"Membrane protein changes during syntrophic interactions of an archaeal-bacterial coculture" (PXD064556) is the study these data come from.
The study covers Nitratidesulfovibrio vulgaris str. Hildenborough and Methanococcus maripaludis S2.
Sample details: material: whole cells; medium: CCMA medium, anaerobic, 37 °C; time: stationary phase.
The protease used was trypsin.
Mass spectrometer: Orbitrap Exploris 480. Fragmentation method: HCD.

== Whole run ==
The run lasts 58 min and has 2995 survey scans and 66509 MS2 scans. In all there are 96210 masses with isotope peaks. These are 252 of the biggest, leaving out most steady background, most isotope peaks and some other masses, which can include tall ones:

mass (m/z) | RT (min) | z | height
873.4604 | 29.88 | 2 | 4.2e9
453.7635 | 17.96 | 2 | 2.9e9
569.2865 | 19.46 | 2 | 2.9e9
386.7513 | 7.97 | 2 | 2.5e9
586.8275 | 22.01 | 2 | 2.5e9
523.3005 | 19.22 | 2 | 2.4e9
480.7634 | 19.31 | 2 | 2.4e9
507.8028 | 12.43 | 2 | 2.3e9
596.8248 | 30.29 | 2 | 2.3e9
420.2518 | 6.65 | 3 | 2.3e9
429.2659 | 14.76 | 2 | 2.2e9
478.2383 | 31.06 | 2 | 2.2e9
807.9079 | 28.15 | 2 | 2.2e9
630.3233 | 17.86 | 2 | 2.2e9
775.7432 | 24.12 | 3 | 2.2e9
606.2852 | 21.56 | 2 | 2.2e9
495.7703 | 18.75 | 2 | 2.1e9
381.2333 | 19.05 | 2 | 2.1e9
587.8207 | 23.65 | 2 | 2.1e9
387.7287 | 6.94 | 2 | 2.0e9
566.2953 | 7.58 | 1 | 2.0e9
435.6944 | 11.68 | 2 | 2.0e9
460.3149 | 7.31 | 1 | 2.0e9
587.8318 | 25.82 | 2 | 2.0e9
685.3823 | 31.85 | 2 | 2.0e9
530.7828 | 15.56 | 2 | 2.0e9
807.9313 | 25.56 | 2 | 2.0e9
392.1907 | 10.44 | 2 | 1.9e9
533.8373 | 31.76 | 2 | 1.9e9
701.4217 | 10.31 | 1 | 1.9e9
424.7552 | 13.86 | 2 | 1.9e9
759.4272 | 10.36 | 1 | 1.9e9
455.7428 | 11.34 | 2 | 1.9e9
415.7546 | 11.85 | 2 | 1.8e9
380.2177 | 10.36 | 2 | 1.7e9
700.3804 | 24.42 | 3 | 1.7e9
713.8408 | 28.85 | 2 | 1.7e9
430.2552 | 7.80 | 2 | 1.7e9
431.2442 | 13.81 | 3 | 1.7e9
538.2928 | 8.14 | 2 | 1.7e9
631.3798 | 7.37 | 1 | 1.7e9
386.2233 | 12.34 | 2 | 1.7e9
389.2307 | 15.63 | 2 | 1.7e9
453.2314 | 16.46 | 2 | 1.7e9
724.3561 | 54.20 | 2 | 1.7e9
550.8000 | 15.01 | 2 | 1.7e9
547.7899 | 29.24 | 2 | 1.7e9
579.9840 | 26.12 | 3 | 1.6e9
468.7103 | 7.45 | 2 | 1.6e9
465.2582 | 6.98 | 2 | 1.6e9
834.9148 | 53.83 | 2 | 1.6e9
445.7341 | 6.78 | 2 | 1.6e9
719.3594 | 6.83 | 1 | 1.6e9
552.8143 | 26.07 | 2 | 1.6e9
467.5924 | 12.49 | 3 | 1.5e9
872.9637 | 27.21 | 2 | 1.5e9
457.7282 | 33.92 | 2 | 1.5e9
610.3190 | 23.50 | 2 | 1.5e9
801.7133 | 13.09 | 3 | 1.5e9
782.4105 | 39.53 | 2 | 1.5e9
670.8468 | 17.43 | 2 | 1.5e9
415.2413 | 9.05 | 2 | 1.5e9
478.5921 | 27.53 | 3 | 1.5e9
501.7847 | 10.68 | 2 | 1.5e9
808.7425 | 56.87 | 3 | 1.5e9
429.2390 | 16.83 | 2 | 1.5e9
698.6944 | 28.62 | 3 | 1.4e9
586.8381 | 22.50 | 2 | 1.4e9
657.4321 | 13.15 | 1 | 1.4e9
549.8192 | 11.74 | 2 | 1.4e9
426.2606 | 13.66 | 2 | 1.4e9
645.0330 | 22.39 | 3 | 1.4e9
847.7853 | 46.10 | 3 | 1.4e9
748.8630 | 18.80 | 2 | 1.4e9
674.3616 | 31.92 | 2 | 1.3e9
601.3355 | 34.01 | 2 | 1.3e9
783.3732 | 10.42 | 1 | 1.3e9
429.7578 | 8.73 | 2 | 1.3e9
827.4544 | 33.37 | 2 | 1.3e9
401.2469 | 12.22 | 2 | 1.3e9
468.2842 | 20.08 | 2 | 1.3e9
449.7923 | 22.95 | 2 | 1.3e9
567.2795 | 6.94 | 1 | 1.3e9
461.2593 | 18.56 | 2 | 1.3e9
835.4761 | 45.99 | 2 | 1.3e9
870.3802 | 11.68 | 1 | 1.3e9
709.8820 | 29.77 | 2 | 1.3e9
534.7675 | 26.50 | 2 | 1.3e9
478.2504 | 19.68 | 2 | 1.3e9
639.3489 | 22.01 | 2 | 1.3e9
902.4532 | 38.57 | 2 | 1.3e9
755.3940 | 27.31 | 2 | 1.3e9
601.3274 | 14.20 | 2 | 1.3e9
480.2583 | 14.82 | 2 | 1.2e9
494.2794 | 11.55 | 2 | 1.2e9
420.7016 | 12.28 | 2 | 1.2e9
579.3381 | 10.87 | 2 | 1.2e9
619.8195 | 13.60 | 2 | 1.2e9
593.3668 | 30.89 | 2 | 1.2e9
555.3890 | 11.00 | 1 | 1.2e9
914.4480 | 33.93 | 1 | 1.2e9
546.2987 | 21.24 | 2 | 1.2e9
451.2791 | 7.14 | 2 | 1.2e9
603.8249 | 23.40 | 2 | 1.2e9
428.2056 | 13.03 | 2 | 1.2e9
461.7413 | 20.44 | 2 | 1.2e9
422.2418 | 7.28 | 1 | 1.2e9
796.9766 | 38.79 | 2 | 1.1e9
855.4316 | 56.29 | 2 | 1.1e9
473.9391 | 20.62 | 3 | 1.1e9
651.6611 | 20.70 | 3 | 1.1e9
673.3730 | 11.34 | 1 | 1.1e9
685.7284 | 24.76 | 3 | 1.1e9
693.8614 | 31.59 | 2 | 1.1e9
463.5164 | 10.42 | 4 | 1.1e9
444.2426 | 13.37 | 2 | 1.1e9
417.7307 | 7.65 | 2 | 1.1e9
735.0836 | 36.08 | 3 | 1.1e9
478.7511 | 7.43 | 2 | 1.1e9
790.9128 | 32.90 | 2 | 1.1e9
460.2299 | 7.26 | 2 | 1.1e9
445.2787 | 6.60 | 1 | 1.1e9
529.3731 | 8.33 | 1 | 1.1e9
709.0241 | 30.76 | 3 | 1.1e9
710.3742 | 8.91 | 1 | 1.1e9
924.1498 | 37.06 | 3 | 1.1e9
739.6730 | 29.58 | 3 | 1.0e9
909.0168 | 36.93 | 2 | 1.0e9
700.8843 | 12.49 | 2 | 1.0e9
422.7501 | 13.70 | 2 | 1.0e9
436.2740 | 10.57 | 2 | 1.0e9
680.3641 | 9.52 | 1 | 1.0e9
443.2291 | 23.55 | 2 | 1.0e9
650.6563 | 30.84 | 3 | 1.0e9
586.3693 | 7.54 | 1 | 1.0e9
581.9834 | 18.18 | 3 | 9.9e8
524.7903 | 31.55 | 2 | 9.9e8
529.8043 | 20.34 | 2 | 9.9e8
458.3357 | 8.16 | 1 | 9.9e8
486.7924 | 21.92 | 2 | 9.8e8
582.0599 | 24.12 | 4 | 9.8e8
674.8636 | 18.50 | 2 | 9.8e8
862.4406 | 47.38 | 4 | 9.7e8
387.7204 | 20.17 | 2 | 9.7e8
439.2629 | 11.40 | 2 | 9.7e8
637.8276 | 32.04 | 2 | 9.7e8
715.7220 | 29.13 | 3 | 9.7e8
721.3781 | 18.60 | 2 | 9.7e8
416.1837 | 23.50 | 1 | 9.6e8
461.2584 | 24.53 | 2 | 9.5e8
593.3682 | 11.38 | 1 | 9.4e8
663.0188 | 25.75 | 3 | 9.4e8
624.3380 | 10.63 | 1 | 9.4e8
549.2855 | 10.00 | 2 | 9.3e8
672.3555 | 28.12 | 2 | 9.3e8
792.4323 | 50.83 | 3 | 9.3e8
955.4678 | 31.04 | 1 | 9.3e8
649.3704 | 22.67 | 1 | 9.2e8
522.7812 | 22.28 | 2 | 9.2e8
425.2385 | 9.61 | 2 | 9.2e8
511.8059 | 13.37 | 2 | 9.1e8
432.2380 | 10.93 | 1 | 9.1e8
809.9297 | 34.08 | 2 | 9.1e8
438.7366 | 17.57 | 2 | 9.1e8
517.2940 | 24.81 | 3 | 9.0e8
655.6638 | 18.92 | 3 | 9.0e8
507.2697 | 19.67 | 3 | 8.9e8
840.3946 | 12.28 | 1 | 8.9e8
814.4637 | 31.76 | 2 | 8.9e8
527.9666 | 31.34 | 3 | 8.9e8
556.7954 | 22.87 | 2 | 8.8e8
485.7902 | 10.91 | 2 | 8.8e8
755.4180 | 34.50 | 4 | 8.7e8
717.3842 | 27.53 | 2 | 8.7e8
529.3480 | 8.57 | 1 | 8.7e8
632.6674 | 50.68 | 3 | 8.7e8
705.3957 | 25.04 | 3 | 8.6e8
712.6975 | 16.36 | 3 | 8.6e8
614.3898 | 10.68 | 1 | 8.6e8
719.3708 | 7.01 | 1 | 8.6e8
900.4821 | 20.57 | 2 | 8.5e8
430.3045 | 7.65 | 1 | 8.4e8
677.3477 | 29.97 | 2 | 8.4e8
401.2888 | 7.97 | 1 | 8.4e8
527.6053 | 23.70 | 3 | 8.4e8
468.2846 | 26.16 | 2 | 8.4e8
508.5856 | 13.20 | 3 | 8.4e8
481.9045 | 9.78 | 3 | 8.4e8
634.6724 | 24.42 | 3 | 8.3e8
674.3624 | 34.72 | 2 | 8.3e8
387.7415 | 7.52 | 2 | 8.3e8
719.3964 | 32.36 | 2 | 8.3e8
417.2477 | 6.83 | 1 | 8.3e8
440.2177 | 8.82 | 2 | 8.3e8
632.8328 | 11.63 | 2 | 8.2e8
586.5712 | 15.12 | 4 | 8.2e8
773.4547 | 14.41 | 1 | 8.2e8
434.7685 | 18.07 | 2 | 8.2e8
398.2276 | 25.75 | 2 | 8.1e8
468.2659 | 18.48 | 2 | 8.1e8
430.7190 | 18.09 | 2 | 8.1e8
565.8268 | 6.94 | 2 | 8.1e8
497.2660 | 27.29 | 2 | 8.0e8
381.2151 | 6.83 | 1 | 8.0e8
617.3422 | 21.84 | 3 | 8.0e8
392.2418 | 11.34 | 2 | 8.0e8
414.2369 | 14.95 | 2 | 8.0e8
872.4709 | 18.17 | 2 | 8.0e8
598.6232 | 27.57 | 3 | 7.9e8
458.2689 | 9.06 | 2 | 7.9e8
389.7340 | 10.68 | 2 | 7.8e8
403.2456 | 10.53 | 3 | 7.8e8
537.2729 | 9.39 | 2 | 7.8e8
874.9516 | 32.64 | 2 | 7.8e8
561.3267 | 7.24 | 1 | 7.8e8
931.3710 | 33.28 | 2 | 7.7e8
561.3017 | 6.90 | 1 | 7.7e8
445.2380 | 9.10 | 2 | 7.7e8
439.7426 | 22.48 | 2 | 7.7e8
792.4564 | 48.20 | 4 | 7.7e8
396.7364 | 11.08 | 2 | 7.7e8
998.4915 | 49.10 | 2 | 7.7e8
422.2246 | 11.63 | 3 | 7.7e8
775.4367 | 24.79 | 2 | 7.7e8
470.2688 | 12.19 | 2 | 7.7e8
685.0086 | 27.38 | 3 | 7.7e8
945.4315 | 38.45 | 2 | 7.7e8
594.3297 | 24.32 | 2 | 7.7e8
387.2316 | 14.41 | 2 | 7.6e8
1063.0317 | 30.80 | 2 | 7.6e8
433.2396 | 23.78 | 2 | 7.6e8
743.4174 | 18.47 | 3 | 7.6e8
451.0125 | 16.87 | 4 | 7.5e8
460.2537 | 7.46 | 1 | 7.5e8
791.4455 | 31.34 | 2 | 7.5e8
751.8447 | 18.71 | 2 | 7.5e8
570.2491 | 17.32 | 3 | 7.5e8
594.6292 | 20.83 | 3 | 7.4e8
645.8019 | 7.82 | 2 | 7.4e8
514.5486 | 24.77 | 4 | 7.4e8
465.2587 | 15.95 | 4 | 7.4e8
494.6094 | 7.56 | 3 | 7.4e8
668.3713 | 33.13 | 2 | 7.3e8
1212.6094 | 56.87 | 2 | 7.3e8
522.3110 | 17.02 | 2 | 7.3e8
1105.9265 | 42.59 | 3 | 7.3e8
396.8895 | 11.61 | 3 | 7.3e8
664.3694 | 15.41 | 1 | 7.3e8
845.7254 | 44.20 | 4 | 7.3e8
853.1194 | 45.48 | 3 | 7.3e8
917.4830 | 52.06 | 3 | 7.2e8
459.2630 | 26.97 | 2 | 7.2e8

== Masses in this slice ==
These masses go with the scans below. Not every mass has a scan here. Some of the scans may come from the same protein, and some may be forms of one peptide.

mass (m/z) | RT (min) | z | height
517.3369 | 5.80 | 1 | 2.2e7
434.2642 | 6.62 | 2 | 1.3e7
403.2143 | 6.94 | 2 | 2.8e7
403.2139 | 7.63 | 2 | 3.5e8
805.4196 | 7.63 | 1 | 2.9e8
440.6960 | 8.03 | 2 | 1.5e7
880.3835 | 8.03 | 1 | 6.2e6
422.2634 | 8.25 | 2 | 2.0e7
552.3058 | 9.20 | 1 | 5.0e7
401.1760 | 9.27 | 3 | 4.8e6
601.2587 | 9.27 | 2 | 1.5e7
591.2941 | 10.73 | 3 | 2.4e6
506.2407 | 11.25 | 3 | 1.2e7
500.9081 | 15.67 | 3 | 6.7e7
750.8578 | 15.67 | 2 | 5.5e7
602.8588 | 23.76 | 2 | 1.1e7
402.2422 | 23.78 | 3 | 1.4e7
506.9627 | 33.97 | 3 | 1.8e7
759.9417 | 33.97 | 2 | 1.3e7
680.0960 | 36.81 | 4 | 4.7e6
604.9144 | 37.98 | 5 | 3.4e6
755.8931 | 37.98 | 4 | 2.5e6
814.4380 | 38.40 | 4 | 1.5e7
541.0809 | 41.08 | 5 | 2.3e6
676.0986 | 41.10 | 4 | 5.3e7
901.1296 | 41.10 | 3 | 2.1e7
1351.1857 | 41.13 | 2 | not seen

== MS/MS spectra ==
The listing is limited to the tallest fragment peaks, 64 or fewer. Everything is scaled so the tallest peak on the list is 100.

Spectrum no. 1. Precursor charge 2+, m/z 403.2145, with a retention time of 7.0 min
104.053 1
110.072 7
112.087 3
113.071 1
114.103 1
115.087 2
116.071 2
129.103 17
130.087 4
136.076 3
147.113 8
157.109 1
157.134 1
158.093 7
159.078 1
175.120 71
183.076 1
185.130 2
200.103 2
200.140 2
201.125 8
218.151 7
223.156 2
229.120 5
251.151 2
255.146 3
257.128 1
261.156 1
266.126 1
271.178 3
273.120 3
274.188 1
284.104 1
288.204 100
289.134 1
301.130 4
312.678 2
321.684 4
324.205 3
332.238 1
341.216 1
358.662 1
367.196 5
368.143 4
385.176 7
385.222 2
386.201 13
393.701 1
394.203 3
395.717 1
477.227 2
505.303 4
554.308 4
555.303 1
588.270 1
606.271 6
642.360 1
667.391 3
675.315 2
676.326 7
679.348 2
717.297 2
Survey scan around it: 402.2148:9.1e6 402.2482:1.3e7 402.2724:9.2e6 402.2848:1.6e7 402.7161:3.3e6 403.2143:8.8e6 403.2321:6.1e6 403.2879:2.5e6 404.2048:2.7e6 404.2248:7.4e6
Proposed peptide: YHSLSAK
Estimated confidence: 95%
Source protein: Large ribosomal subunit protein uL2 (rpl2, Q6LX08, Methanococcus maripaludis)
Ion assignments: immonium H at 110.072, y1-H2O at 129.103, y1-NH3 at 130.087, immonium Y at 136.076, y1 at 147.113, y2-H2O at 200.140, y2-NH3 at 201.125, y2 at 218.151, b2 at 301.130, y6-H2O++ at 312.678, y6++ at 321.684, precursor-H2O++ at 394.203, y5 at 505.303, b5 at 588.270, y6 at 642.360

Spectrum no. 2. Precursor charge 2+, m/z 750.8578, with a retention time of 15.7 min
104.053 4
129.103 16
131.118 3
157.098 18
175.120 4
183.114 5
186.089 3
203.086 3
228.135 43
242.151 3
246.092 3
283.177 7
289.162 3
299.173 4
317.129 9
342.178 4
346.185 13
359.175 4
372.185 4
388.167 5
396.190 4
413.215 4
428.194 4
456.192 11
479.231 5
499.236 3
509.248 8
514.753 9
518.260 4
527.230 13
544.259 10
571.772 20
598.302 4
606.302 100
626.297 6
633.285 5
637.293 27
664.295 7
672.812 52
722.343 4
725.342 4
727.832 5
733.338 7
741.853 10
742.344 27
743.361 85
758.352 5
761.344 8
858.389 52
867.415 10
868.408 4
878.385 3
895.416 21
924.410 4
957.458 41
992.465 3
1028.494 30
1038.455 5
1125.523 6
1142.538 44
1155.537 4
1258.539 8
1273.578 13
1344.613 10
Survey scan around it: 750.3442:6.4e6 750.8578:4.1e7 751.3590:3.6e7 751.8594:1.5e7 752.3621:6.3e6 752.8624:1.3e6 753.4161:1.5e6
Proposed peptide: GVAMNAVDHPYGGGR
Estimated confidence: 99%
Source protein: Large ribosomal subunit protein uL2 (rpl2, Q6LX08, Methanococcus maripaludis)
Ion assignments: immonium M at 104.053, a2 at 129.103, b2 at 157.098, y1 at 175.120, internal NA at 186.089, internal AM at 203.086, b3 at 228.135, internal MN at 246.092, y3 at 289.162, internal AMN at 317.129, y4 at 346.185, b4 at 359.175, y7++ at 372.185, internal AMNA at 388.167, b5-NH3 at 456.192, y9++ at 479.231, y5 at 509.248, y10++ at 514.753, b6-NH3 at 527.230, b6 at 544.259, y11++ at 571.772, y6 at 606.302, b7-NH3 at 626.297, y12++ at 637.293, y13-NH3++ at 664.295, y13++ at 672.812, y14++ at 722.343, precursor-H2O++ at 741.853, precursor-NH3++ at 742.344, y7 at 743.361, b8 at 758.352, y8 at 858.389, a9 at 867.415, b9-NH3 at 878.385, b9 at 895.416, y9 at 957.458, b10 at 992.465, y10 at 1028.494, y11 at 1142.538, b11 at 1155.537, y12 at 1273.578, y13 at 1344.613

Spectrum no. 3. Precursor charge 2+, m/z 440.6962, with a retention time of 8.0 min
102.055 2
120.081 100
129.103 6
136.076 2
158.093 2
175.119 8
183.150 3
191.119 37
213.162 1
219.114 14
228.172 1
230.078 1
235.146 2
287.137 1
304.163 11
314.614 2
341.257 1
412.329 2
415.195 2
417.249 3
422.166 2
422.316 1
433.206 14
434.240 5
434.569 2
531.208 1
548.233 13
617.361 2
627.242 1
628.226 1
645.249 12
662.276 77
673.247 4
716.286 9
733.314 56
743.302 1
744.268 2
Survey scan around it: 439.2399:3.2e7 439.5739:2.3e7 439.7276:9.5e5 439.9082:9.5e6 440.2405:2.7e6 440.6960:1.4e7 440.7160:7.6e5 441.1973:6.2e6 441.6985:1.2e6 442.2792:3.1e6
Proposed peptide: FANDEER
Estimated confidence: 99%
Source protein: Large ribosomal subunit protein uL2 (rpl2, Q6LX08, Methanococcus maripaludis)
Ion assignments: immonium E at 102.055, immonium F at 120.081, y1-NH3 at 158.093, y1 at 175.119, a2 at 191.119, b2 at 219.114, internal ND at 230.078, y2-NH3 at 287.137, y2 at 304.163, y3-H2O at 415.195, y3 at 433.206, y4-NH3 at 531.208, y4 at 548.233, y5-NH3 at 645.249, y5 at 662.276, y6-NH3 at 716.286, y6 at 733.314

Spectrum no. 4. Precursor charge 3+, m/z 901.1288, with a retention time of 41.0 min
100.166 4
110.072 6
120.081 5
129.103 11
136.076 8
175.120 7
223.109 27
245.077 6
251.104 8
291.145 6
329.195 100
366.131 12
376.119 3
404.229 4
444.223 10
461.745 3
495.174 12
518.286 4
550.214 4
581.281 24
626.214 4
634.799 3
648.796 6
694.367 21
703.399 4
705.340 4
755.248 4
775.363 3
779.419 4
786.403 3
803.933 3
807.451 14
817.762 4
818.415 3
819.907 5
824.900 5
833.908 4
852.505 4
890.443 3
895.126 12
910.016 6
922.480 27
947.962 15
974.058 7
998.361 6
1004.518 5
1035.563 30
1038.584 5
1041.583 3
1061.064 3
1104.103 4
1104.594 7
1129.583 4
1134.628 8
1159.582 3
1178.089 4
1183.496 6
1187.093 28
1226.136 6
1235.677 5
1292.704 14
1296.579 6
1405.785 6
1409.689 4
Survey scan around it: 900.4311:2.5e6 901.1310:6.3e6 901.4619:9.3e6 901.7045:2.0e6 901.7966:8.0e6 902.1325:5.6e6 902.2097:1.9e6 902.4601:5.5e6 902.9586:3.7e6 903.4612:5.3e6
Proposed peptide: SYDEMEKDGKILGTVIDILHDPGR
Estimated confidence: 99%
Source protein: Large ribosomal subunit protein uL2 (rpl2, Q6LX08, Methanococcus maripaludis)
Ion assignments: immonium H at 110.072, immonium Y at 136.076, y1 at 175.120, a2 at 223.109, internal DE at 245.077, b2 at 251.104, y5++ at 291.145, y3 at 329.195, b3 at 366.131, internal DEM at 376.119, y7++ at 404.229, y4 at 444.223, y8++ at 461.745, b4 at 495.174, y9++ at 518.286, y5 at 581.281, b5 at 626.214, b11++ at 648.796, y6 at 694.367, y13++ at 703.399, b12++ at 705.340, b14-H2O++ at 775.363, y21+++ at 779.419, y7 at 807.451, y22+++ at 817.762, b15-H2O++ at 824.900, b15++ at 833.908, y16++ at 852.505, b16++ at 890.443, precursor-H2O+++ at 895.126, y17++ at 910.016, y8 at 922.480, b17++ at 947.962, y18++ at 974.058, y9 at 1035.563, y19++ at 1038.584, y20++ at 1104.103, b20++ at 1129.583, y10 at 1134.628, b21-H2O++ at 1178.089, b10 at 1183.496, b21++ at 1187.093, y22++ at 1226.136, y11 at 1235.677, y12 at 1292.704, b11 at 1296.579, y13 at 1405.785

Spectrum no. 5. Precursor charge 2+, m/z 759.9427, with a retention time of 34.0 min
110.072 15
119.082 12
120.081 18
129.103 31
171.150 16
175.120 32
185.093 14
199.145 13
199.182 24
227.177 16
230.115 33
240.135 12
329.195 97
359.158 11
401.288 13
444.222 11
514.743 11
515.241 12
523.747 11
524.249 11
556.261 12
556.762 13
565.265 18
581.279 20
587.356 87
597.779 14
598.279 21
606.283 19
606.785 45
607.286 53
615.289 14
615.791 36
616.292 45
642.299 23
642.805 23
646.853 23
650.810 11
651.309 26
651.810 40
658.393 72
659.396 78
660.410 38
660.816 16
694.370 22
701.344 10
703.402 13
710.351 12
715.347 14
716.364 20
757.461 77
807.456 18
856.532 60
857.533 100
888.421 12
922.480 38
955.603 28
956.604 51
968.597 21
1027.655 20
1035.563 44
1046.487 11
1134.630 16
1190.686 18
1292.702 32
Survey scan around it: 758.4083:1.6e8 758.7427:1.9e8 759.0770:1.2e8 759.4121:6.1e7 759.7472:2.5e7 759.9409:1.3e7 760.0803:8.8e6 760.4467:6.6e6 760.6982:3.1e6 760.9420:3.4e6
Against scan 4, this peptide measures about 1182.49 Da lighter. The peaks in common include that scan's y5, y6, y7, y8, y9, y10, y12 and y13++.
Proposed peptide: ILGTVIDILHDPGR
Estimated confidence: 99%
Source protein: Large ribosomal subunit protein uL2 (rpl2, Q6LX08, Methanococcus maripaludis)
Ion assignments: immonium H at 110.072, y1 at 175.120, a2 at 199.182, b2 at 227.177, y3 at 329.195, y4 at 444.222, y5 at 581.279, y12++ at 646.853, y6 at 694.370, y13++ at 703.402, y7 at 807.456, y8 at 922.480, y9 at 1035.563, y10 at 1134.630, b11 at 1190.686, y12 at 1292.702
Likely co-fragmented peptide: TQEKEVGDGTTTAVVVAGELLR, charge 3, m/z 758.41; its peaks: b2 at 230.115, b3 at 359.158, y3 at 401.288, y5 at 587.356, b5 at 616.292, y6 at 658.393, y7 at 757.461, y8 at 856.532, y9 at 955.603

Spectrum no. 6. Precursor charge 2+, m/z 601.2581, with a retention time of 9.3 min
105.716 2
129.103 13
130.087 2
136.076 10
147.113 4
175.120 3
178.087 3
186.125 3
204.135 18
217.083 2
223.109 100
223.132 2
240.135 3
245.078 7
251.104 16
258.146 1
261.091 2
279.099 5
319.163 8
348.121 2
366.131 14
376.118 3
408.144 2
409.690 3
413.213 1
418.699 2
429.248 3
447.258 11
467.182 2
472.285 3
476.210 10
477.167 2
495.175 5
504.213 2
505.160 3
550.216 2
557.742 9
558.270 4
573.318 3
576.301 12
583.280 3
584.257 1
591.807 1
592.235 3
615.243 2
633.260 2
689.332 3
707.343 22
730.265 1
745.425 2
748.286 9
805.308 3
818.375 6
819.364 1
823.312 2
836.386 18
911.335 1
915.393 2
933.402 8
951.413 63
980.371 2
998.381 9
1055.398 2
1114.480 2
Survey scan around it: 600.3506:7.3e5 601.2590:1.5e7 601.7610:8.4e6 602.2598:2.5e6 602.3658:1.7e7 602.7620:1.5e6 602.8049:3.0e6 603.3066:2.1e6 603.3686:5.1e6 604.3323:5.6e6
Relative to scan 4, this peptide measures about 1499.86 Da lighter. The peaks in common include scan 4's b2, b3 and b4. Moved by the same mass, divided by the ion's charge: that scan's y22++ to 476.210 (y8++ here).
Proposed peptide: SYDEMEKDGK
Estimated confidence: 99%
Source protein: Large ribosomal subunit protein uL2 (rpl2, Q6LX08, Methanococcus maripaludis)
Ion assignments: y1-H2O at 129.103, y1-NH3 at 130.087, immonium Y at 136.076, y1 at 147.113, y2-H2O at 186.125, y2 at 204.135, internal DE-CO at 217.083, a2 at 223.109, internal EK-H2O at 240.135, internal DE at 245.078, b2 at 251.104, internal EK at 258.146, internal EM at 261.091, internal YD at 279.099, y3 at 319.163, b3-H2O at 348.121, b3 at 366.131, internal DEM at 376.118, internal YDE at 408.144, y7-H2O++ at 409.690, y7++ at 418.699, y4-H2O at 429.248, y4 at 447.258, a4 at 467.182, y8++ at 476.210, b4-H2O at 477.167, b4 at 495.175, internal MEKD at 504.213, internal DEME at 505.160, y9++ at 557.742, y5 at 576.301, y6-H2O at 689.332, y6 at 707.343, y7-H2O at 818.375, y7-NH3 at 819.364, y7 at 836.386, y8-H2O at 933.402, y8 at 951.413, b8-H2O at 980.371, b8 at 998.381, b9 at 1055.398, y9 at 1114.480

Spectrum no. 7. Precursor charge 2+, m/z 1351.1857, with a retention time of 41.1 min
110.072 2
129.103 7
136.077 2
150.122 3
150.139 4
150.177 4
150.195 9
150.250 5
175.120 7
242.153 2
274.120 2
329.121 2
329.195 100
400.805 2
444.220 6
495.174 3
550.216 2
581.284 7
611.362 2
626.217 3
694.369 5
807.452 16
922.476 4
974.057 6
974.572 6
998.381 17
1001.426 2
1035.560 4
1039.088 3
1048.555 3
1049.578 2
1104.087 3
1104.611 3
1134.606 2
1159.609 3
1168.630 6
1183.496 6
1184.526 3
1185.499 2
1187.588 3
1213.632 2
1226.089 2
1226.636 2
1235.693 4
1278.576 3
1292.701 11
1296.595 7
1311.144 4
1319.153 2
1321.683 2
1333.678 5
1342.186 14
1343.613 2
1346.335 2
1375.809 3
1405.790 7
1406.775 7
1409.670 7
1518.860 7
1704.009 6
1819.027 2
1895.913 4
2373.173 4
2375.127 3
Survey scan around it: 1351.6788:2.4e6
Same neutral mass as scan 4, at another charge and at about the same time. Recurring here: that scan's y7, y8, y9, y11, y12, y13, y18++ and y20++.
Proposed peptide: SYDEMEKDGKILGTVIDILHDPGR
Estimated confidence: 99%
Source protein: Large ribosomal subunit protein uL2 (rpl2, Q6LX08, Methanococcus maripaludis)
Ion assignments: immonium H at 110.072, immonium Y at 136.077, y1 at 175.120, y3 at 329.195, y4 at 444.220, b4 at 495.174, y5 at 581.284, b5 at 626.217, y6 at 694.369, y7 at 807.452, y8 at 922.476, y18++ at 974.057, b8 at 998.381, y9 at 1035.560, y20++ at 1104.087, y21-H2O++ at 1159.609, y21++ at 1168.630, b10 at 1183.496, y11 at 1235.693, b11-H2O at 1278.576, y12 at 1292.701, b11 at 1296.595, precursor-H2O++ at 1342.186, y13 at 1405.790, b12 at 1409.670, y14 at 1518.860, y16 at 1704.009, y17 at 1819.027, b21 at 2373.173

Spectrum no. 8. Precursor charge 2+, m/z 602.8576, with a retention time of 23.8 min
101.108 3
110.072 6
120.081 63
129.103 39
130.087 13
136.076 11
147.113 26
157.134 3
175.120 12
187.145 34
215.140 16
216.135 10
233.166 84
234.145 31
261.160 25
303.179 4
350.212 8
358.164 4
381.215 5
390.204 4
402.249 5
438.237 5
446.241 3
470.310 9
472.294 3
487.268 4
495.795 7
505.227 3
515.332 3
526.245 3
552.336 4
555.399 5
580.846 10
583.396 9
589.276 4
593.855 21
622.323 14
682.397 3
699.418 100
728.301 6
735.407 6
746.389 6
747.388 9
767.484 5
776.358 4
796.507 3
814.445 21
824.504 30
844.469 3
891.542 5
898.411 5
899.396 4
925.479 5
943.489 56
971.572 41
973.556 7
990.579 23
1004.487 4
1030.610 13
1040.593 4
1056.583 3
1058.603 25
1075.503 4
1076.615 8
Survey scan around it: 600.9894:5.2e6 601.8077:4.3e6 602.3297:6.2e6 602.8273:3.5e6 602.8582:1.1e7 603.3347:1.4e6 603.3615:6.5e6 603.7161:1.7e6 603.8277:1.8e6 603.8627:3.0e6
Proposed peptide: TIVRLPSGFSK
Estimated confidence: 99%
Source protein: Large ribosomal subunit protein uL2 (rpl2, Q6LX08, Methanococcus maripaludis)
Ion assignments: immonium K at 101.108, immonium F at 120.081, y1-H2O at 129.103, y1-NH3 at 130.087, y1 at 147.113, a2 at 187.145, b2 at 215.140, y2-H2O at 216.135, y2 at 234.145, y3 at 381.215, y4 at 438.237, b4 at 470.310, y9++ at 495.795, y10++ at 552.336, a5 at 555.399, b5 at 583.396, precursor-H2O++ at 593.855, y6 at 622.323, y7 at 735.407, b7 at 767.484, a8 at 796.507, b8 at 824.504, b9 at 971.572, y9-NH3 at 973.556, y9 at 990.579, a10 at 1030.610, b10-H2O at 1040.593, b10 at 1058.603

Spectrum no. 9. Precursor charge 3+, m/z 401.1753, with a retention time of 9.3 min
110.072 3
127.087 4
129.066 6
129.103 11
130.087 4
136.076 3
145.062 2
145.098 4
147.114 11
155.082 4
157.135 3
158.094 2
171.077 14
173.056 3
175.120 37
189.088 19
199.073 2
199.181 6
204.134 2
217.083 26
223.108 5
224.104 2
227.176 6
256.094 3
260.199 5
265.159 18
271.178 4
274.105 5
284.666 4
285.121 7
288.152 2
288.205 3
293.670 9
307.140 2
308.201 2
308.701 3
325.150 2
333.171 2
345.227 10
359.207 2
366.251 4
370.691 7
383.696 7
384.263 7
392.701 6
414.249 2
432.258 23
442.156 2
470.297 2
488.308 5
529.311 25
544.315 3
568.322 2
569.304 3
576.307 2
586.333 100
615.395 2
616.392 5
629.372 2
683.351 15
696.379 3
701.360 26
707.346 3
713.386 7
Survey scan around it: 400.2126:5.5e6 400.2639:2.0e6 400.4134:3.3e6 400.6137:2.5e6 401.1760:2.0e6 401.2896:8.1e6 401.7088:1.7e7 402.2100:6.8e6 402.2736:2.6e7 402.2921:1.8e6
Same neutral mass as scan 6, at another charge and at about the same time. Recurring here: scan 6's y1, y2, y5 and y6.
Proposed peptide: SYDEMEKDGK
Estimated confidence: 90%
Source protein: Large ribosomal subunit protein uL2 (rpl2, Q6LX08, Methanococcus maripaludis)
Ion assignments: y1-H2O at 129.103, y1-NH3 at 130.087, immonium Y at 136.076, y1 at 147.114, y2 at 204.134, a2 at 223.108, y5 at 576.307, y6 at 707.346
Likely co-fragmented peptide: TDGPSGIR, charge 2, m/z 401.71; its peaks: y1 at 175.120, b2 at 217.083, b3 at 274.105, y2 at 288.205, y3 at 345.227, y4 at 432.258, y5 at 529.311, y6 at 586.333, y7 at 701.360

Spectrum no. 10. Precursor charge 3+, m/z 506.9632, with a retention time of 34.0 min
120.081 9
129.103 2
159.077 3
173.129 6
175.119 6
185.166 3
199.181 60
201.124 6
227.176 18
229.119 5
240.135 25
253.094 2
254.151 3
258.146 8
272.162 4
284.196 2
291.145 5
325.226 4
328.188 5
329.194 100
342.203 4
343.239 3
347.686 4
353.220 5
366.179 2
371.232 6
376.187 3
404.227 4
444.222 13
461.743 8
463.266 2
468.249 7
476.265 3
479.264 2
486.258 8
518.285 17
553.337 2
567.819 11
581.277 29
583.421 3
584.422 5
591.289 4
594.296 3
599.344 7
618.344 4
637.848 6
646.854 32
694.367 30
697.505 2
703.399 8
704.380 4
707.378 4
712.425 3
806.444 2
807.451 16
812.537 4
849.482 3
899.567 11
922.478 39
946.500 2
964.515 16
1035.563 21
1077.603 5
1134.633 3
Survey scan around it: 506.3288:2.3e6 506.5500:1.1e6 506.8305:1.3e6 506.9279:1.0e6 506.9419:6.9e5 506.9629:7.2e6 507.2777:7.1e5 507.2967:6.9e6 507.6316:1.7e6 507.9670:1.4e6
Same neutral mass as scan 5, in a different charge state and at about the same time. Recurring here: that scan's y5, y6, y7, y8, y9, y10, y12++ and y13++.
Proposed peptide: ILGTVIDILHDPGR
Estimated confidence: 99%
Source protein: Large ribosomal subunit protein uL2 (rpl2, Q6LX08, Methanococcus maripaludis)
Ion assignments: internal GT at 159.077, internal TV-CO at 173.129, y1 at 175.119, a2 at 199.181, internal TV at 201.124, b2 at 227.176, internal ID at 229.119, internal GTV-H2O at 240.135, internal HD at 253.094, internal LGT-H2O at 254.151, internal GTV at 258.146, internal LGT at 272.162, b3 at 284.196, y5++ at 291.145, internal VID at 328.188, y3 at 329.194, internal IDI at 342.203, y6++ at 347.686, internal LHD at 366.179, internal LGTV at 371.232, y7++ at 404.227, y4 at 444.222, y8++ at 461.743, internal DILH at 479.264, y9++ at 518.285, y10++ at 567.819, y5 at 581.277, y11++ at 618.344, y12-H2O++ at 637.848, y12++ at 646.854, y6 at 694.367, y13++ at 703.399, b7 at 712.425, y7 at 807.451, y8 at 922.478, y9 at 1035.563, y10 at 1134.633

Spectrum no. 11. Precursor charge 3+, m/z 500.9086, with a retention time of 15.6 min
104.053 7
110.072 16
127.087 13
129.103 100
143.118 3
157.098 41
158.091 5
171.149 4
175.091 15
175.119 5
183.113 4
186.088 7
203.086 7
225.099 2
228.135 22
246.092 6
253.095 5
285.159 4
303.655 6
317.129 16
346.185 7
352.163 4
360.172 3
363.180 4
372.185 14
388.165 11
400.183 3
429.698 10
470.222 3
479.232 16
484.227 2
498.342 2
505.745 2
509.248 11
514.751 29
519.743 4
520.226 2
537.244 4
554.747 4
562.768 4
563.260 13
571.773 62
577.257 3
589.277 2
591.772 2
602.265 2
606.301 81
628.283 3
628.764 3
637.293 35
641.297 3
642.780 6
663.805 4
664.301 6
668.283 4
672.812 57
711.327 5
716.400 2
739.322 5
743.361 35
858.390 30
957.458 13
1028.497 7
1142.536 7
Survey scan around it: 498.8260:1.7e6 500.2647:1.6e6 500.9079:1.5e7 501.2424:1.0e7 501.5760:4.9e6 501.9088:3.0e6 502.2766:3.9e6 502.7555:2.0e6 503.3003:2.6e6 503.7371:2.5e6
Same neutral mass as scan 2, in a different charge state and at about the same time. Recurring here: scan 2's y9, y9++, y10, y10++, y11, y11++, y12++ and y13++.
Proposed peptide: GVAMNAVDHPYGGGR
Estimated confidence: 99%
Source protein: Large ribosomal subunit protein uL2 (rpl2, Q6LX08, Methanococcus maripaludis)
Ion assignments: immonium M at 104.053, immonium H at 110.072, a2 at 129.103, b2 at 157.098, y1-NH3 at 158.091, internal AM-CO at 175.091, y1 at 175.119, internal NA at 186.088, internal AM at 203.086, internal DH-CO at 225.099, b3 at 228.135, internal MN at 246.092, internal DH at 253.095, internal NAV at 285.159, y6++ at 303.655, internal AMN at 317.129, y4 at 346.185, internal VDH at 352.163, y7++ at 372.185, internal AMNA at 388.165, internal NAVD at 400.183, y8++ at 429.698, y9-H2O++ at 470.222, y9++ at 479.232, y10-H2O++ at 505.745, y5 at 509.248, y10++ at 514.751, y11-H2O++ at 562.768, y11-NH3++ at 563.260, y11++ at 571.773, y6-NH3 at 589.277, y6 at 606.301, y12-H2O++ at 628.283, y12++ at 637.293, b14++ at 663.805, y13-NH3++ at 664.301, y13++ at 672.812, y7 at 743.361, y8 at 858.390, y9 at 957.458, y10 at 1028.497, y11 at 1142.536

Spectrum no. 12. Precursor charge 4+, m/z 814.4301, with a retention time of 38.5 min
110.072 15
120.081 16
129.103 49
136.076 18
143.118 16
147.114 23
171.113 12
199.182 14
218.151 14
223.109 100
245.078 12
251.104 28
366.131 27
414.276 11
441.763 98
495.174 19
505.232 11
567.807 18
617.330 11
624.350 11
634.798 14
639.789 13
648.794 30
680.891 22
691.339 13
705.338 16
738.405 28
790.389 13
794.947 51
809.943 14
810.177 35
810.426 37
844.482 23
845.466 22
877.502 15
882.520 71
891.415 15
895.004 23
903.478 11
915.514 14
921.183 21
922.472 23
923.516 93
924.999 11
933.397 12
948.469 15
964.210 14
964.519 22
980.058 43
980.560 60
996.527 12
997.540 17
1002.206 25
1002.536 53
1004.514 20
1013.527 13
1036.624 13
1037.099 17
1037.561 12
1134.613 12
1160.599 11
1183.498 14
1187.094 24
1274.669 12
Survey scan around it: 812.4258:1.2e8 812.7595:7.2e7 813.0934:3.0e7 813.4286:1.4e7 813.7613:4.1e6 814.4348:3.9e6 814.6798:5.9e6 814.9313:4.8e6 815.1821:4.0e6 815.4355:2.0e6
Compared with scan 4, the neutral mass is about 553.33 Da heavier. Shared peaks include that scan's b2, b3, b4, b10, b11++, b12++ and b21++. Shifted by that mass, divided by the ion's charge: scan 4's y3 to 882.520 (y9 here), y4 to 997.540 (y10 here), y5 to 1134.613 (y11 here), y5++ to 567.807 (y11++ here), y7++ to 680.891 (y13++ here).
Proposed peptide: SYDEMEKDGKILGTVIDILHDPGRSAPVAK
Estimated confidence: 99%
Source protein: Large ribosomal subunit protein uL2 (rpl2, Q6LX08, Methanococcus maripaludis)
Ion assignments: immonium H at 110.072, y1-H2O at 129.103, immonium Y at 136.076, internal LG-CO at 143.118, y1 at 147.114, internal LG at 171.113, y2 at 218.151, a2 at 223.109, internal DE at 245.078, b2 at 251.104, b3 at 366.131, y4 at 414.276, y9++ at 441.763, b4 at 495.174, y11++ at 567.807, y12++ at 624.350, b11-H2O++ at 639.789, b11++ at 648.794, y13++ at 680.891, b12++ at 705.338, y14++ at 738.405, y15++ at 794.947, precursor-NH3++++ at 810.177, precursor-NH3++++ iso1 at 810.426, y16++ at 844.482, y9 at 882.520, y17++ at 895.004, y18++ at 923.516, y19++ at 980.058, y19++ iso1 at 980.560, y10 at 997.540, y28+++ at 1002.206, y28+++ iso1 at 1002.536, b18++ at 1004.514, y11 at 1134.613, b10 at 1183.498, b21++ at 1187.094

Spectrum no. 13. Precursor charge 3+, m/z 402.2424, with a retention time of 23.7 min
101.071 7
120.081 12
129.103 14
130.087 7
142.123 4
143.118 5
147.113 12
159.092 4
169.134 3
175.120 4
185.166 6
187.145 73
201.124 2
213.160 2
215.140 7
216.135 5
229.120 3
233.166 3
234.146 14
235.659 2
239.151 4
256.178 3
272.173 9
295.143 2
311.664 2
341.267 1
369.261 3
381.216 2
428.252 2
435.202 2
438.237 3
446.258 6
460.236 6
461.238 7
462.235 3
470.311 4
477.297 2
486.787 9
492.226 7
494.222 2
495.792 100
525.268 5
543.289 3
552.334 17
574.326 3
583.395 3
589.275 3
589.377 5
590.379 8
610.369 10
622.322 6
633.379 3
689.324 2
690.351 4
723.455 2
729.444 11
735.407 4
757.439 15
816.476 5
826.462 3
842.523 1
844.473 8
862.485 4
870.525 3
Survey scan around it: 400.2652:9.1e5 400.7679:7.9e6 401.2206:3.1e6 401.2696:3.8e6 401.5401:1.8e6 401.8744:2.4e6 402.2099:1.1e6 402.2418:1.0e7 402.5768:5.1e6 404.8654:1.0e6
Same neutral mass as scan 8, at another charge and at about the same time. Recurring here: scan 8's y1, y2, y3, y4, y6, y7, y9++ and y10++.
Proposed peptide: TIVRLPSGFSK
Estimated confidence: 99%
Source protein: Large ribosomal subunit protein uL2 (rpl2, Q6LX08, Methanococcus maripaludis)
Ion assignments: immonium F at 120.081, y1-H2O at 129.103, y1-NH3 at 130.087, y1 at 147.113, internal IV-CO at 185.166, a2 at 187.145, internal IV at 213.160, b2 at 215.140, y2-H2O at 216.135, y2 at 234.146, b4++ at 235.659, internal VR at 256.178, y6++ at 311.664, internal IVR at 369.261, y3 at 381.216, y4 at 438.237, y8++ at 446.258, b4 at 470.311, y9-H2O++ at 486.787, y9++ at 495.792, y5 at 525.268, y10++ at 552.334, b5 at 583.395, y6 at 622.322, y7 at 735.407
Likely co-fragmented peptide: KALDWPGMER, charge 3, m/z 401.54; its peaks: y1 at 175.120, b4 at 428.252, y3 at 435.202, y4 at 492.226, y5 at 589.275

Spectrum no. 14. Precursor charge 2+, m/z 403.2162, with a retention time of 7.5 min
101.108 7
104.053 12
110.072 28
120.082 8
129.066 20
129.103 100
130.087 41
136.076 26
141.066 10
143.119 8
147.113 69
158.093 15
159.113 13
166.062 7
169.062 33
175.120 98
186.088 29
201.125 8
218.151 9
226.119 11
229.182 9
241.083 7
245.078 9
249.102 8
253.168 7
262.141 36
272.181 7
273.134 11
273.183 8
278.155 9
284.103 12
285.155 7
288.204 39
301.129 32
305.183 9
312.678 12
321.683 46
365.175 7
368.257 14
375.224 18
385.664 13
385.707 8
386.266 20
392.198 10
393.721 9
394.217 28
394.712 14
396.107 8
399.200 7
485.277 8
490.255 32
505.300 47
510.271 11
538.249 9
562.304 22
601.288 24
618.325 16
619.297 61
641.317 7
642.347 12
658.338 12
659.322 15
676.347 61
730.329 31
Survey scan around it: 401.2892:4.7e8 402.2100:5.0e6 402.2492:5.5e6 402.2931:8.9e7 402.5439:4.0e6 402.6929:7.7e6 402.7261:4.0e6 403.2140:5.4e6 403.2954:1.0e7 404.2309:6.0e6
The same precursor as scan 1. Recurring here: scan 1's b2, y1, y2, y5 and y6++.
Proposed peptide: YHSLSAK
Estimated confidence: 99%
Source protein: Large ribosomal subunit protein uL2 (rpl2, Q6LX08, Methanococcus maripaludis)
Ion assignments: immonium K at 101.108, immonium H at 110.072, y1-H2O at 129.103, y1-NH3 at 130.087, immonium Y at 136.076, y1 at 147.113, y2-NH3 at 201.125, y2 at 218.151, a2 at 273.134, b2 at 301.129, y3 at 305.183, y6-H2O++ at 312.678, y6++ at 321.683, y5 at 505.300, b6 at 659.322

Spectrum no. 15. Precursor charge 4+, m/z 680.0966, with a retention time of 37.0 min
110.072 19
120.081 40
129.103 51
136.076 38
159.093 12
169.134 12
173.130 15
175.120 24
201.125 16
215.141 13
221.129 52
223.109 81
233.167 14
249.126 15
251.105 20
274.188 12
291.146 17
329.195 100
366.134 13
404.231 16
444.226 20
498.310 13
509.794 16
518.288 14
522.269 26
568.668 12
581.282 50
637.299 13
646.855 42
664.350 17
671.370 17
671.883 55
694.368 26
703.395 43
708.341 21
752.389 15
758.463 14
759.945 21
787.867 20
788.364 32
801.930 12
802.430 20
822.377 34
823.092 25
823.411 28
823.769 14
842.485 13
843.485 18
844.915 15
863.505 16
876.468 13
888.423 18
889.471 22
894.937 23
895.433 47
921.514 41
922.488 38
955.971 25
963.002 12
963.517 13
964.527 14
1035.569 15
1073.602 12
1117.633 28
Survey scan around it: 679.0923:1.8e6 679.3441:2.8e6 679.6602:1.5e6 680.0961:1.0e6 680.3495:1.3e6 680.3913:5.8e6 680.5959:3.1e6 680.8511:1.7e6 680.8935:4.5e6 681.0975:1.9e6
Compared with scan 4, this peptide measures about 15.99 Da heavier. Shared peaks include that scan's y5, y5++, y6, y7++, y8, y9, y9++ and y13++. Moved by the same mass, divided by the ion's charge: that scan's b17++ to 955.971, y22+++ to 823.092.
Proposed peptide: SYDEM[Oxidation]EKDGKILGTVIDILHDPGR
Estimated confidence: 99%
Source protein: Large ribosomal subunit protein uL2 (rpl2, Q6LX08, Methanococcus maripaludis)
Ion assignments: immonium H at 110.072, immonium Y at 136.076, internal TV-CO at 173.130, y1 at 175.120, internal TV at 201.125, a2 at 223.109, b2 at 251.105, y5++ at 291.146, y3 at 329.195, b3 at 366.134, y7++ at 404.231, y4 at 444.226, y9++ at 518.288, y16+++ at 568.668, y5 at 581.282, y12++ at 646.855, y6 at 694.368, y13++ at 703.395, y14++ at 759.945, y22+++ at 823.092, y16-H2O++ at 843.485, y8 at 922.488, b17++ at 955.971, y9 at 1035.569

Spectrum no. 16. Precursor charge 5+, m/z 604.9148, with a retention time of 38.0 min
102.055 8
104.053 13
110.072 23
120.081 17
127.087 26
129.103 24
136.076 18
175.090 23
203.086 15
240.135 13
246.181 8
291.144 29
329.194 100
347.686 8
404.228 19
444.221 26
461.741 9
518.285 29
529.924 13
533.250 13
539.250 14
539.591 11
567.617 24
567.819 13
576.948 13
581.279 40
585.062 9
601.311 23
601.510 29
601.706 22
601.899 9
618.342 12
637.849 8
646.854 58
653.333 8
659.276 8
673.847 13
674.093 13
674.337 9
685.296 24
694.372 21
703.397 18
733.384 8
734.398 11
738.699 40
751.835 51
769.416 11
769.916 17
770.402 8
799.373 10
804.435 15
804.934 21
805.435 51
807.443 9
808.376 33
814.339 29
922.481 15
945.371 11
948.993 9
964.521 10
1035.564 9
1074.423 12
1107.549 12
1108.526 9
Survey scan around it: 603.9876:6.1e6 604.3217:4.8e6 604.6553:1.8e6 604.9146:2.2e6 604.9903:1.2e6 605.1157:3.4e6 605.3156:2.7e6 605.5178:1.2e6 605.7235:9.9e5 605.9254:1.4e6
Against scan 4, this peptide measures about 319.17 Da heavier. The peaks in common include that scan's y5++, y7, y7++, y8, y8++, y9, y9++ and y13++. Moved by the same mass, divided by the ion's charge: that scan's b3 to 685.296 (b5 here), b4 to 814.339 (b6 here), b5 to 945.371 (b7 here), b11++ to 808.376 (b13++ here), b17++ to 1107.549 (b19++ here).
Proposed peptide: YRSYDEMEKDGKILGTVIDILHDPGR
Estimated confidence: 99%
Source protein: Large ribosomal subunit protein uL2 (rpl2, Q6LX08, Methanococcus maripaludis)
Ion assignments: immonium E at 102.055, immonium M at 104.053, immonium H at 110.072, immonium Y at 136.076, y5++ at 291.144, y3 at 329.194, y6++ at 347.686, y7++ at 404.228, y4 at 444.221, y8++ at 461.741, y9++ at 518.285, b13+++ at 539.250, y10++ at 567.819, b14+++ at 576.948, y5 at 581.279, precursor-H2O^5 at 601.311, precursor-NH3^5 at 601.510, precursor-NH3^5 iso1 at 601.706, y11++ at 618.342, y12-H2O++ at 637.849, y12++ at 646.854, b10++ at 659.276, b5 at 685.296, y13++ at 703.397, b19+++ at 738.699, b12++ at 751.835, b13-H2O++ at 799.373, y7 at 807.443, b13++ at 808.376, b6 at 814.339, y8 at 922.481, b7 at 945.371, y9 at 1035.564, b8 at 1074.423, b19++ at 1107.549

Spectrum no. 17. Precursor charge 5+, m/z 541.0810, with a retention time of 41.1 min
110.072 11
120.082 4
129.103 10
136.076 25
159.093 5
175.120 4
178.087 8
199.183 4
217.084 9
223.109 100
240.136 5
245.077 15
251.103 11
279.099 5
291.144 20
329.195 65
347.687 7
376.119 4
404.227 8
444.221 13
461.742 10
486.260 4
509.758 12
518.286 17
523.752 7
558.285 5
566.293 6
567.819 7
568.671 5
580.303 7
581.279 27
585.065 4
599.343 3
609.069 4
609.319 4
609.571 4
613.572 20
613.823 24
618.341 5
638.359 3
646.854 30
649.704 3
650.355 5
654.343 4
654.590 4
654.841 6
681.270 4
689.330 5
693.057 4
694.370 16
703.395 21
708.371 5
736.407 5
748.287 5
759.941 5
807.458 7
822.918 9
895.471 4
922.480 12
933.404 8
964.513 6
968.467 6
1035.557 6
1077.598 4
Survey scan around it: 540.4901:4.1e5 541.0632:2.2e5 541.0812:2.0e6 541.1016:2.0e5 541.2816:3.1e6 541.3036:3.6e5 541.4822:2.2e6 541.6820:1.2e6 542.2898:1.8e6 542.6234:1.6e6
Same neutral mass as scan 4, at another charge and at about the same time. The peaks in common include scan 4's y6, y7, y7++, y8, y8++, y9, y9++ and y13++.
Proposed peptide: SYDEMEKDGKILGTVIDILHDPGR
Estimated confidence: 99%
Source protein: Large ribosomal subunit protein uL2 (rpl2, Q6LX08, Methanococcus maripaludis)
Ion assignments: immonium H at 110.072, immonium Y at 136.076, y1 at 175.120, internal DE-CO at 217.084, a2 at 223.109, internal DE at 245.077, b2 at 251.103, internal YD at 279.099, y5++ at 291.144, y3 at 329.195, y6++ at 347.687, internal DEM at 376.119, y7++ at 404.227, y4 at 444.221, y8++ at 461.742, y9++ at 518.286, y10++ at 567.819, y16+++ at 568.671, y5 at 581.279, y11++ at 618.341, y12++ at 646.854, y18+++ at 649.704, y6 at 694.370, y13++ at 703.395, y20+++ at 736.407, y14++ at 759.941, y7 at 807.458, y8 at 922.480, y9 at 1035.557

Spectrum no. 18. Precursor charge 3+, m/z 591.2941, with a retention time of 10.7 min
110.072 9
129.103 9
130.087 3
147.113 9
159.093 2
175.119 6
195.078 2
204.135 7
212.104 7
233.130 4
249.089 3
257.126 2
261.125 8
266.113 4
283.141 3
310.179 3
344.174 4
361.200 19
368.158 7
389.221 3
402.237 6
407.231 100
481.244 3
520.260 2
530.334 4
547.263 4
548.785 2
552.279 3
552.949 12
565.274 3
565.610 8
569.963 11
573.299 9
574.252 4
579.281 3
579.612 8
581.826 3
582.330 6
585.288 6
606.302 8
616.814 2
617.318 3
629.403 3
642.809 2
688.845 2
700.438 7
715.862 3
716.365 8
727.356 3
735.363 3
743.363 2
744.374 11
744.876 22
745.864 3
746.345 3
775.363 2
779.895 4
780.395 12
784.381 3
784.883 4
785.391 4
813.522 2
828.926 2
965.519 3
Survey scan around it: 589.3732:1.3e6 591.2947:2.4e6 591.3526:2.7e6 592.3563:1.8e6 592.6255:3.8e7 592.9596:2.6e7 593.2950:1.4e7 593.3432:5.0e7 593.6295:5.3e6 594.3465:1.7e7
Relative to scan 11, the neutral mass is about 271.16 Da heavier. Shared peaks include scan 11's y1, y6 and y7.
Proposed peptide: VRGVAM[Oxidation]NAVDHPYGGGR
Estimated confidence: 90%
Source protein: Large ribosomal subunit protein uL2 (rpl2, Q6LX08, Methanococcus maripaludis)
Ion assignments: immonium H at 110.072, y1 at 175.119, precursor-CH4SO+++ at 569.963, precursor-H2O+++ at 585.288, y6 at 606.302, b7-NH3 at 727.356, y7 at 743.363, b7 at 744.374, b10-CH4SO at 965.519

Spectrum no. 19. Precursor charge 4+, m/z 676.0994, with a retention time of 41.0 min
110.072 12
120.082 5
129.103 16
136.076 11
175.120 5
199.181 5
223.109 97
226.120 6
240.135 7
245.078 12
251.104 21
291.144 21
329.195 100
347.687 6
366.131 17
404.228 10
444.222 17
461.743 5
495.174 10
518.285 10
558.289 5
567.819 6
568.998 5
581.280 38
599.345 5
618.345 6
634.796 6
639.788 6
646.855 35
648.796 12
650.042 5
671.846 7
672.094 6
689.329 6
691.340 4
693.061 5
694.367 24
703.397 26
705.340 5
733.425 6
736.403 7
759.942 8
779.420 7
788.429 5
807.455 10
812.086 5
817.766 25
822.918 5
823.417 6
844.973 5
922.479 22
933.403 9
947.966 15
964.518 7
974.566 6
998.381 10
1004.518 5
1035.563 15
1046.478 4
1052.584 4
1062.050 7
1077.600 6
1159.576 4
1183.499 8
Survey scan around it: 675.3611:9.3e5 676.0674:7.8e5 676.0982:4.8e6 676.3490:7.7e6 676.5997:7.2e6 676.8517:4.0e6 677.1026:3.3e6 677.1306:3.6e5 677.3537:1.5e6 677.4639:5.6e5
Same neutral mass as scan 17, at another charge and at about the same time. Recurring here: scan 17's y9, y9++, y10++, y11++, y12++, y13++, y14++ and y20+++.
Proposed peptide: SYDEMEKDGKILGTVIDILHDPGR
Estimated confidence: 99%
Source protein: Large ribosomal subunit protein uL2 (rpl2, Q6LX08, Methanococcus maripaludis)
Ion assignments: immonium H at 110.072, immonium Y at 136.076, y1 at 175.120, a2 at 223.109, internal DE at 245.078, b2 at 251.104, y5++ at 291.144, y3 at 329.195, y6++ at 347.687, b3 at 366.131, y7++ at 404.228, y4 at 444.222, y8++ at 461.743, b4 at 495.174, y9++ at 518.285, y10++ at 567.819, y5 at 581.280, y11++ at 618.345, b11-H2O++ at 639.788, y12++ at 646.855, b11++ at 648.796, precursor-NH3++++ at 671.846, precursor-NH3++++ iso1 at 672.094, y6 at 694.367, y13++ at 703.397, b12++ at 705.340, y20+++ at 736.403, y14++ at 759.942, y21+++ at 779.420, y7 at 807.455, y22+++ at 817.766, y8 at 922.479, b17++ at 947.966, b8 at 998.381, y9 at 1035.563, b10 at 1183.499

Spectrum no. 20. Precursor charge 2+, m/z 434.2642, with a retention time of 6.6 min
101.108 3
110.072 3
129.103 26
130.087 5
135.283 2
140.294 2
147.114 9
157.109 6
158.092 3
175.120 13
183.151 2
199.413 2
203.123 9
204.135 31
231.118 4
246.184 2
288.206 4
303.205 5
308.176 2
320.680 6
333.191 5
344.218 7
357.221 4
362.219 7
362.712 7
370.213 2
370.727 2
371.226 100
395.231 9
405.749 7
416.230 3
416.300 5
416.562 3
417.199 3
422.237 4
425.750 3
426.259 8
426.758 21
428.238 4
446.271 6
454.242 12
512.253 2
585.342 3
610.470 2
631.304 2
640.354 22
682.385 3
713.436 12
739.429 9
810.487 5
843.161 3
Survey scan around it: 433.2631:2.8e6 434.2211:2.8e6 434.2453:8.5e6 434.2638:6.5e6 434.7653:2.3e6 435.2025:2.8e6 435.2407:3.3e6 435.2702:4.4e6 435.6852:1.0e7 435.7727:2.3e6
Proposed peptide: KVGHIASR
Estimated confidence: 80%
Source protein: Large ribosomal subunit protein uL2 (rpl2, Q6LX08, Methanococcus maripaludis), if the peptide is right
Ion assignments: a1 at 101.108, immonium H at 110.072, y1-H2O at 157.109, y1-NH3 at 158.092, y1 at 175.120, y6++ at 320.680, y3 at 333.191, y7++ at 370.213, precursor-NH3++ at 425.750, y4 at 446.271, y6 at 640.354, y7 at 739.429

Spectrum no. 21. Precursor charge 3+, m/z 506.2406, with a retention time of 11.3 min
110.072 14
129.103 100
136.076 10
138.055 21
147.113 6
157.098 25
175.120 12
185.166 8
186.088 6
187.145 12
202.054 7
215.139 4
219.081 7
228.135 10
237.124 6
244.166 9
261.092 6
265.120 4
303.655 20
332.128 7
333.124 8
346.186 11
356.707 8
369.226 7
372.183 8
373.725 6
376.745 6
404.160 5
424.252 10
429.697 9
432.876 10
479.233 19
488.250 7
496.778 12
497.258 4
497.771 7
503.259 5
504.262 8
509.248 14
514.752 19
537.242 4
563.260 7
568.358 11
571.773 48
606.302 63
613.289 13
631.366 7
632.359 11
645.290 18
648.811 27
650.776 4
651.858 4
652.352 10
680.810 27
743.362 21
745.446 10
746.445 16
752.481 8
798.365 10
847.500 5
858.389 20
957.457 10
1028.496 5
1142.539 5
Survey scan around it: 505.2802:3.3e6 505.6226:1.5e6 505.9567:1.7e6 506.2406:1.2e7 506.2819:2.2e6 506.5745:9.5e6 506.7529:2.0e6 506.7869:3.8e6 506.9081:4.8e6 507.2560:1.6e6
Compared with scan 11, this peptide measures about 16.00 Da heavier. Recurring here: that scan's y8, y8++, y9, y9++, y10, y10++, y11 and y11++. Moved by the same mass, divided by the ion's charge: scan 11's y12++ to 645.290, y13++ to 680.810.
Proposed peptide: GVAM[Oxidation]NAVDHPYGGGR
Estimated confidence: 99%
Source protein: Large ribosomal subunit protein uL2 (rpl2, Q6LX08, Methanococcus maripaludis)
Ion assignments: immonium H at 110.072, a2 at 129.103, immonium Y at 136.076, b2 at 157.098, y1 at 175.120, internal NA at 186.088, internal AM[Oxidation] at 219.081, b3 at 228.135, y6++ at 303.655, internal AM[Oxidation]N at 333.124, y4 at 346.186, y7++ at 372.183, internal AM[Oxidation]NA at 404.160, y8++ at 429.697, y9++ at 479.233, y5 at 509.248, y10++ at 514.752, y11-NH3++ at 563.260, y11++ at 571.773, y6 at 606.302, y12-CH4SO++ at 613.289, y12++ at 645.290, y13-CH4SO++ at 648.811, y13++ at 680.810, y7 at 743.362, y8 at 858.389, y9 at 957.457, y10 at 1028.496, y11 at 1142.539

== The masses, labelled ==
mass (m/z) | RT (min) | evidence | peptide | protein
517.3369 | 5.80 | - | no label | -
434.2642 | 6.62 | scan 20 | KVGHIASR (uncertain) | rpl2, if the peptide is right
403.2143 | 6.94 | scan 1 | YHSLSAK | rpl2
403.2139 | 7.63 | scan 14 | YHSLSAK | rpl2
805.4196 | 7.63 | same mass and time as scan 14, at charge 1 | YHSLSAK | rpl2
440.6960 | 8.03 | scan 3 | FANDEER | rpl2
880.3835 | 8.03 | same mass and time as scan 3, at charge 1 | FANDEER | rpl2
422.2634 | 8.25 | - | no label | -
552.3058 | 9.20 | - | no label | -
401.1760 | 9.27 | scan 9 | SYDEMEKDGK | rpl2
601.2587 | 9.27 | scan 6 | SYDEMEKDGK | rpl2
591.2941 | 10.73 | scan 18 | VRGVAM[Oxidation]NAVDHPYGGGR | rpl2
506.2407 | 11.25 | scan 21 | GVAM[Oxidation]NAVDHPYGGGR | rpl2
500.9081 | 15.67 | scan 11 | GVAMNAVDHPYGGGR | rpl2
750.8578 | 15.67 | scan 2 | GVAMNAVDHPYGGGR | rpl2
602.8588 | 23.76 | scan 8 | TIVRLPSGFSK | rpl2
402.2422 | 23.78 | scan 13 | TIVRLPSGFSK | rpl2
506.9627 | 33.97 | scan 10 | ILGTVIDILHDPGR | rpl2
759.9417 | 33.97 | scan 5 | ILGTVIDILHDPGR | rpl2
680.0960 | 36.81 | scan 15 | SYDEM[Oxidation]EKDGKILGTVIDILHDPGR | rpl2
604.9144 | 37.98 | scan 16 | YRSYDEMEKDGKILGTVIDILHDPGR | rpl2
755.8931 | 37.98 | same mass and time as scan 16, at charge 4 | YRSYDEMEKDGKILGTVIDILHDPGR | rpl2
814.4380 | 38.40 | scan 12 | SYDEMEKDGKILGTVIDILHDPGRSAPVAK | rpl2
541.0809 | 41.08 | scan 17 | SYDEMEKDGKILGTVIDILHDPGR | rpl2
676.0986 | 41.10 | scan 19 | SYDEMEKDGKILGTVIDILHDPGR | rpl2
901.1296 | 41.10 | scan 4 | SYDEMEKDGKILGTVIDILHDPGR | rpl2
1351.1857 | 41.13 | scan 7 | SYDEMEKDGKILGTVIDILHDPGR | rpl2

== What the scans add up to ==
- Scans 1, 2, 3, 4, 5, 6, 7, 8, 9, 10, 11, 12, 13, 14, 15, 16, 17, 18, 19 and 21: 10 peptides of Large ribosomal subunit protein uL2 (rpl2, Q6LX08, Methanococcus maripaludis). These scans cover residues 30-61, 64-70, 140-150, 180-186 and 193-209 of its 240 residues. Scan 20 may belong here too.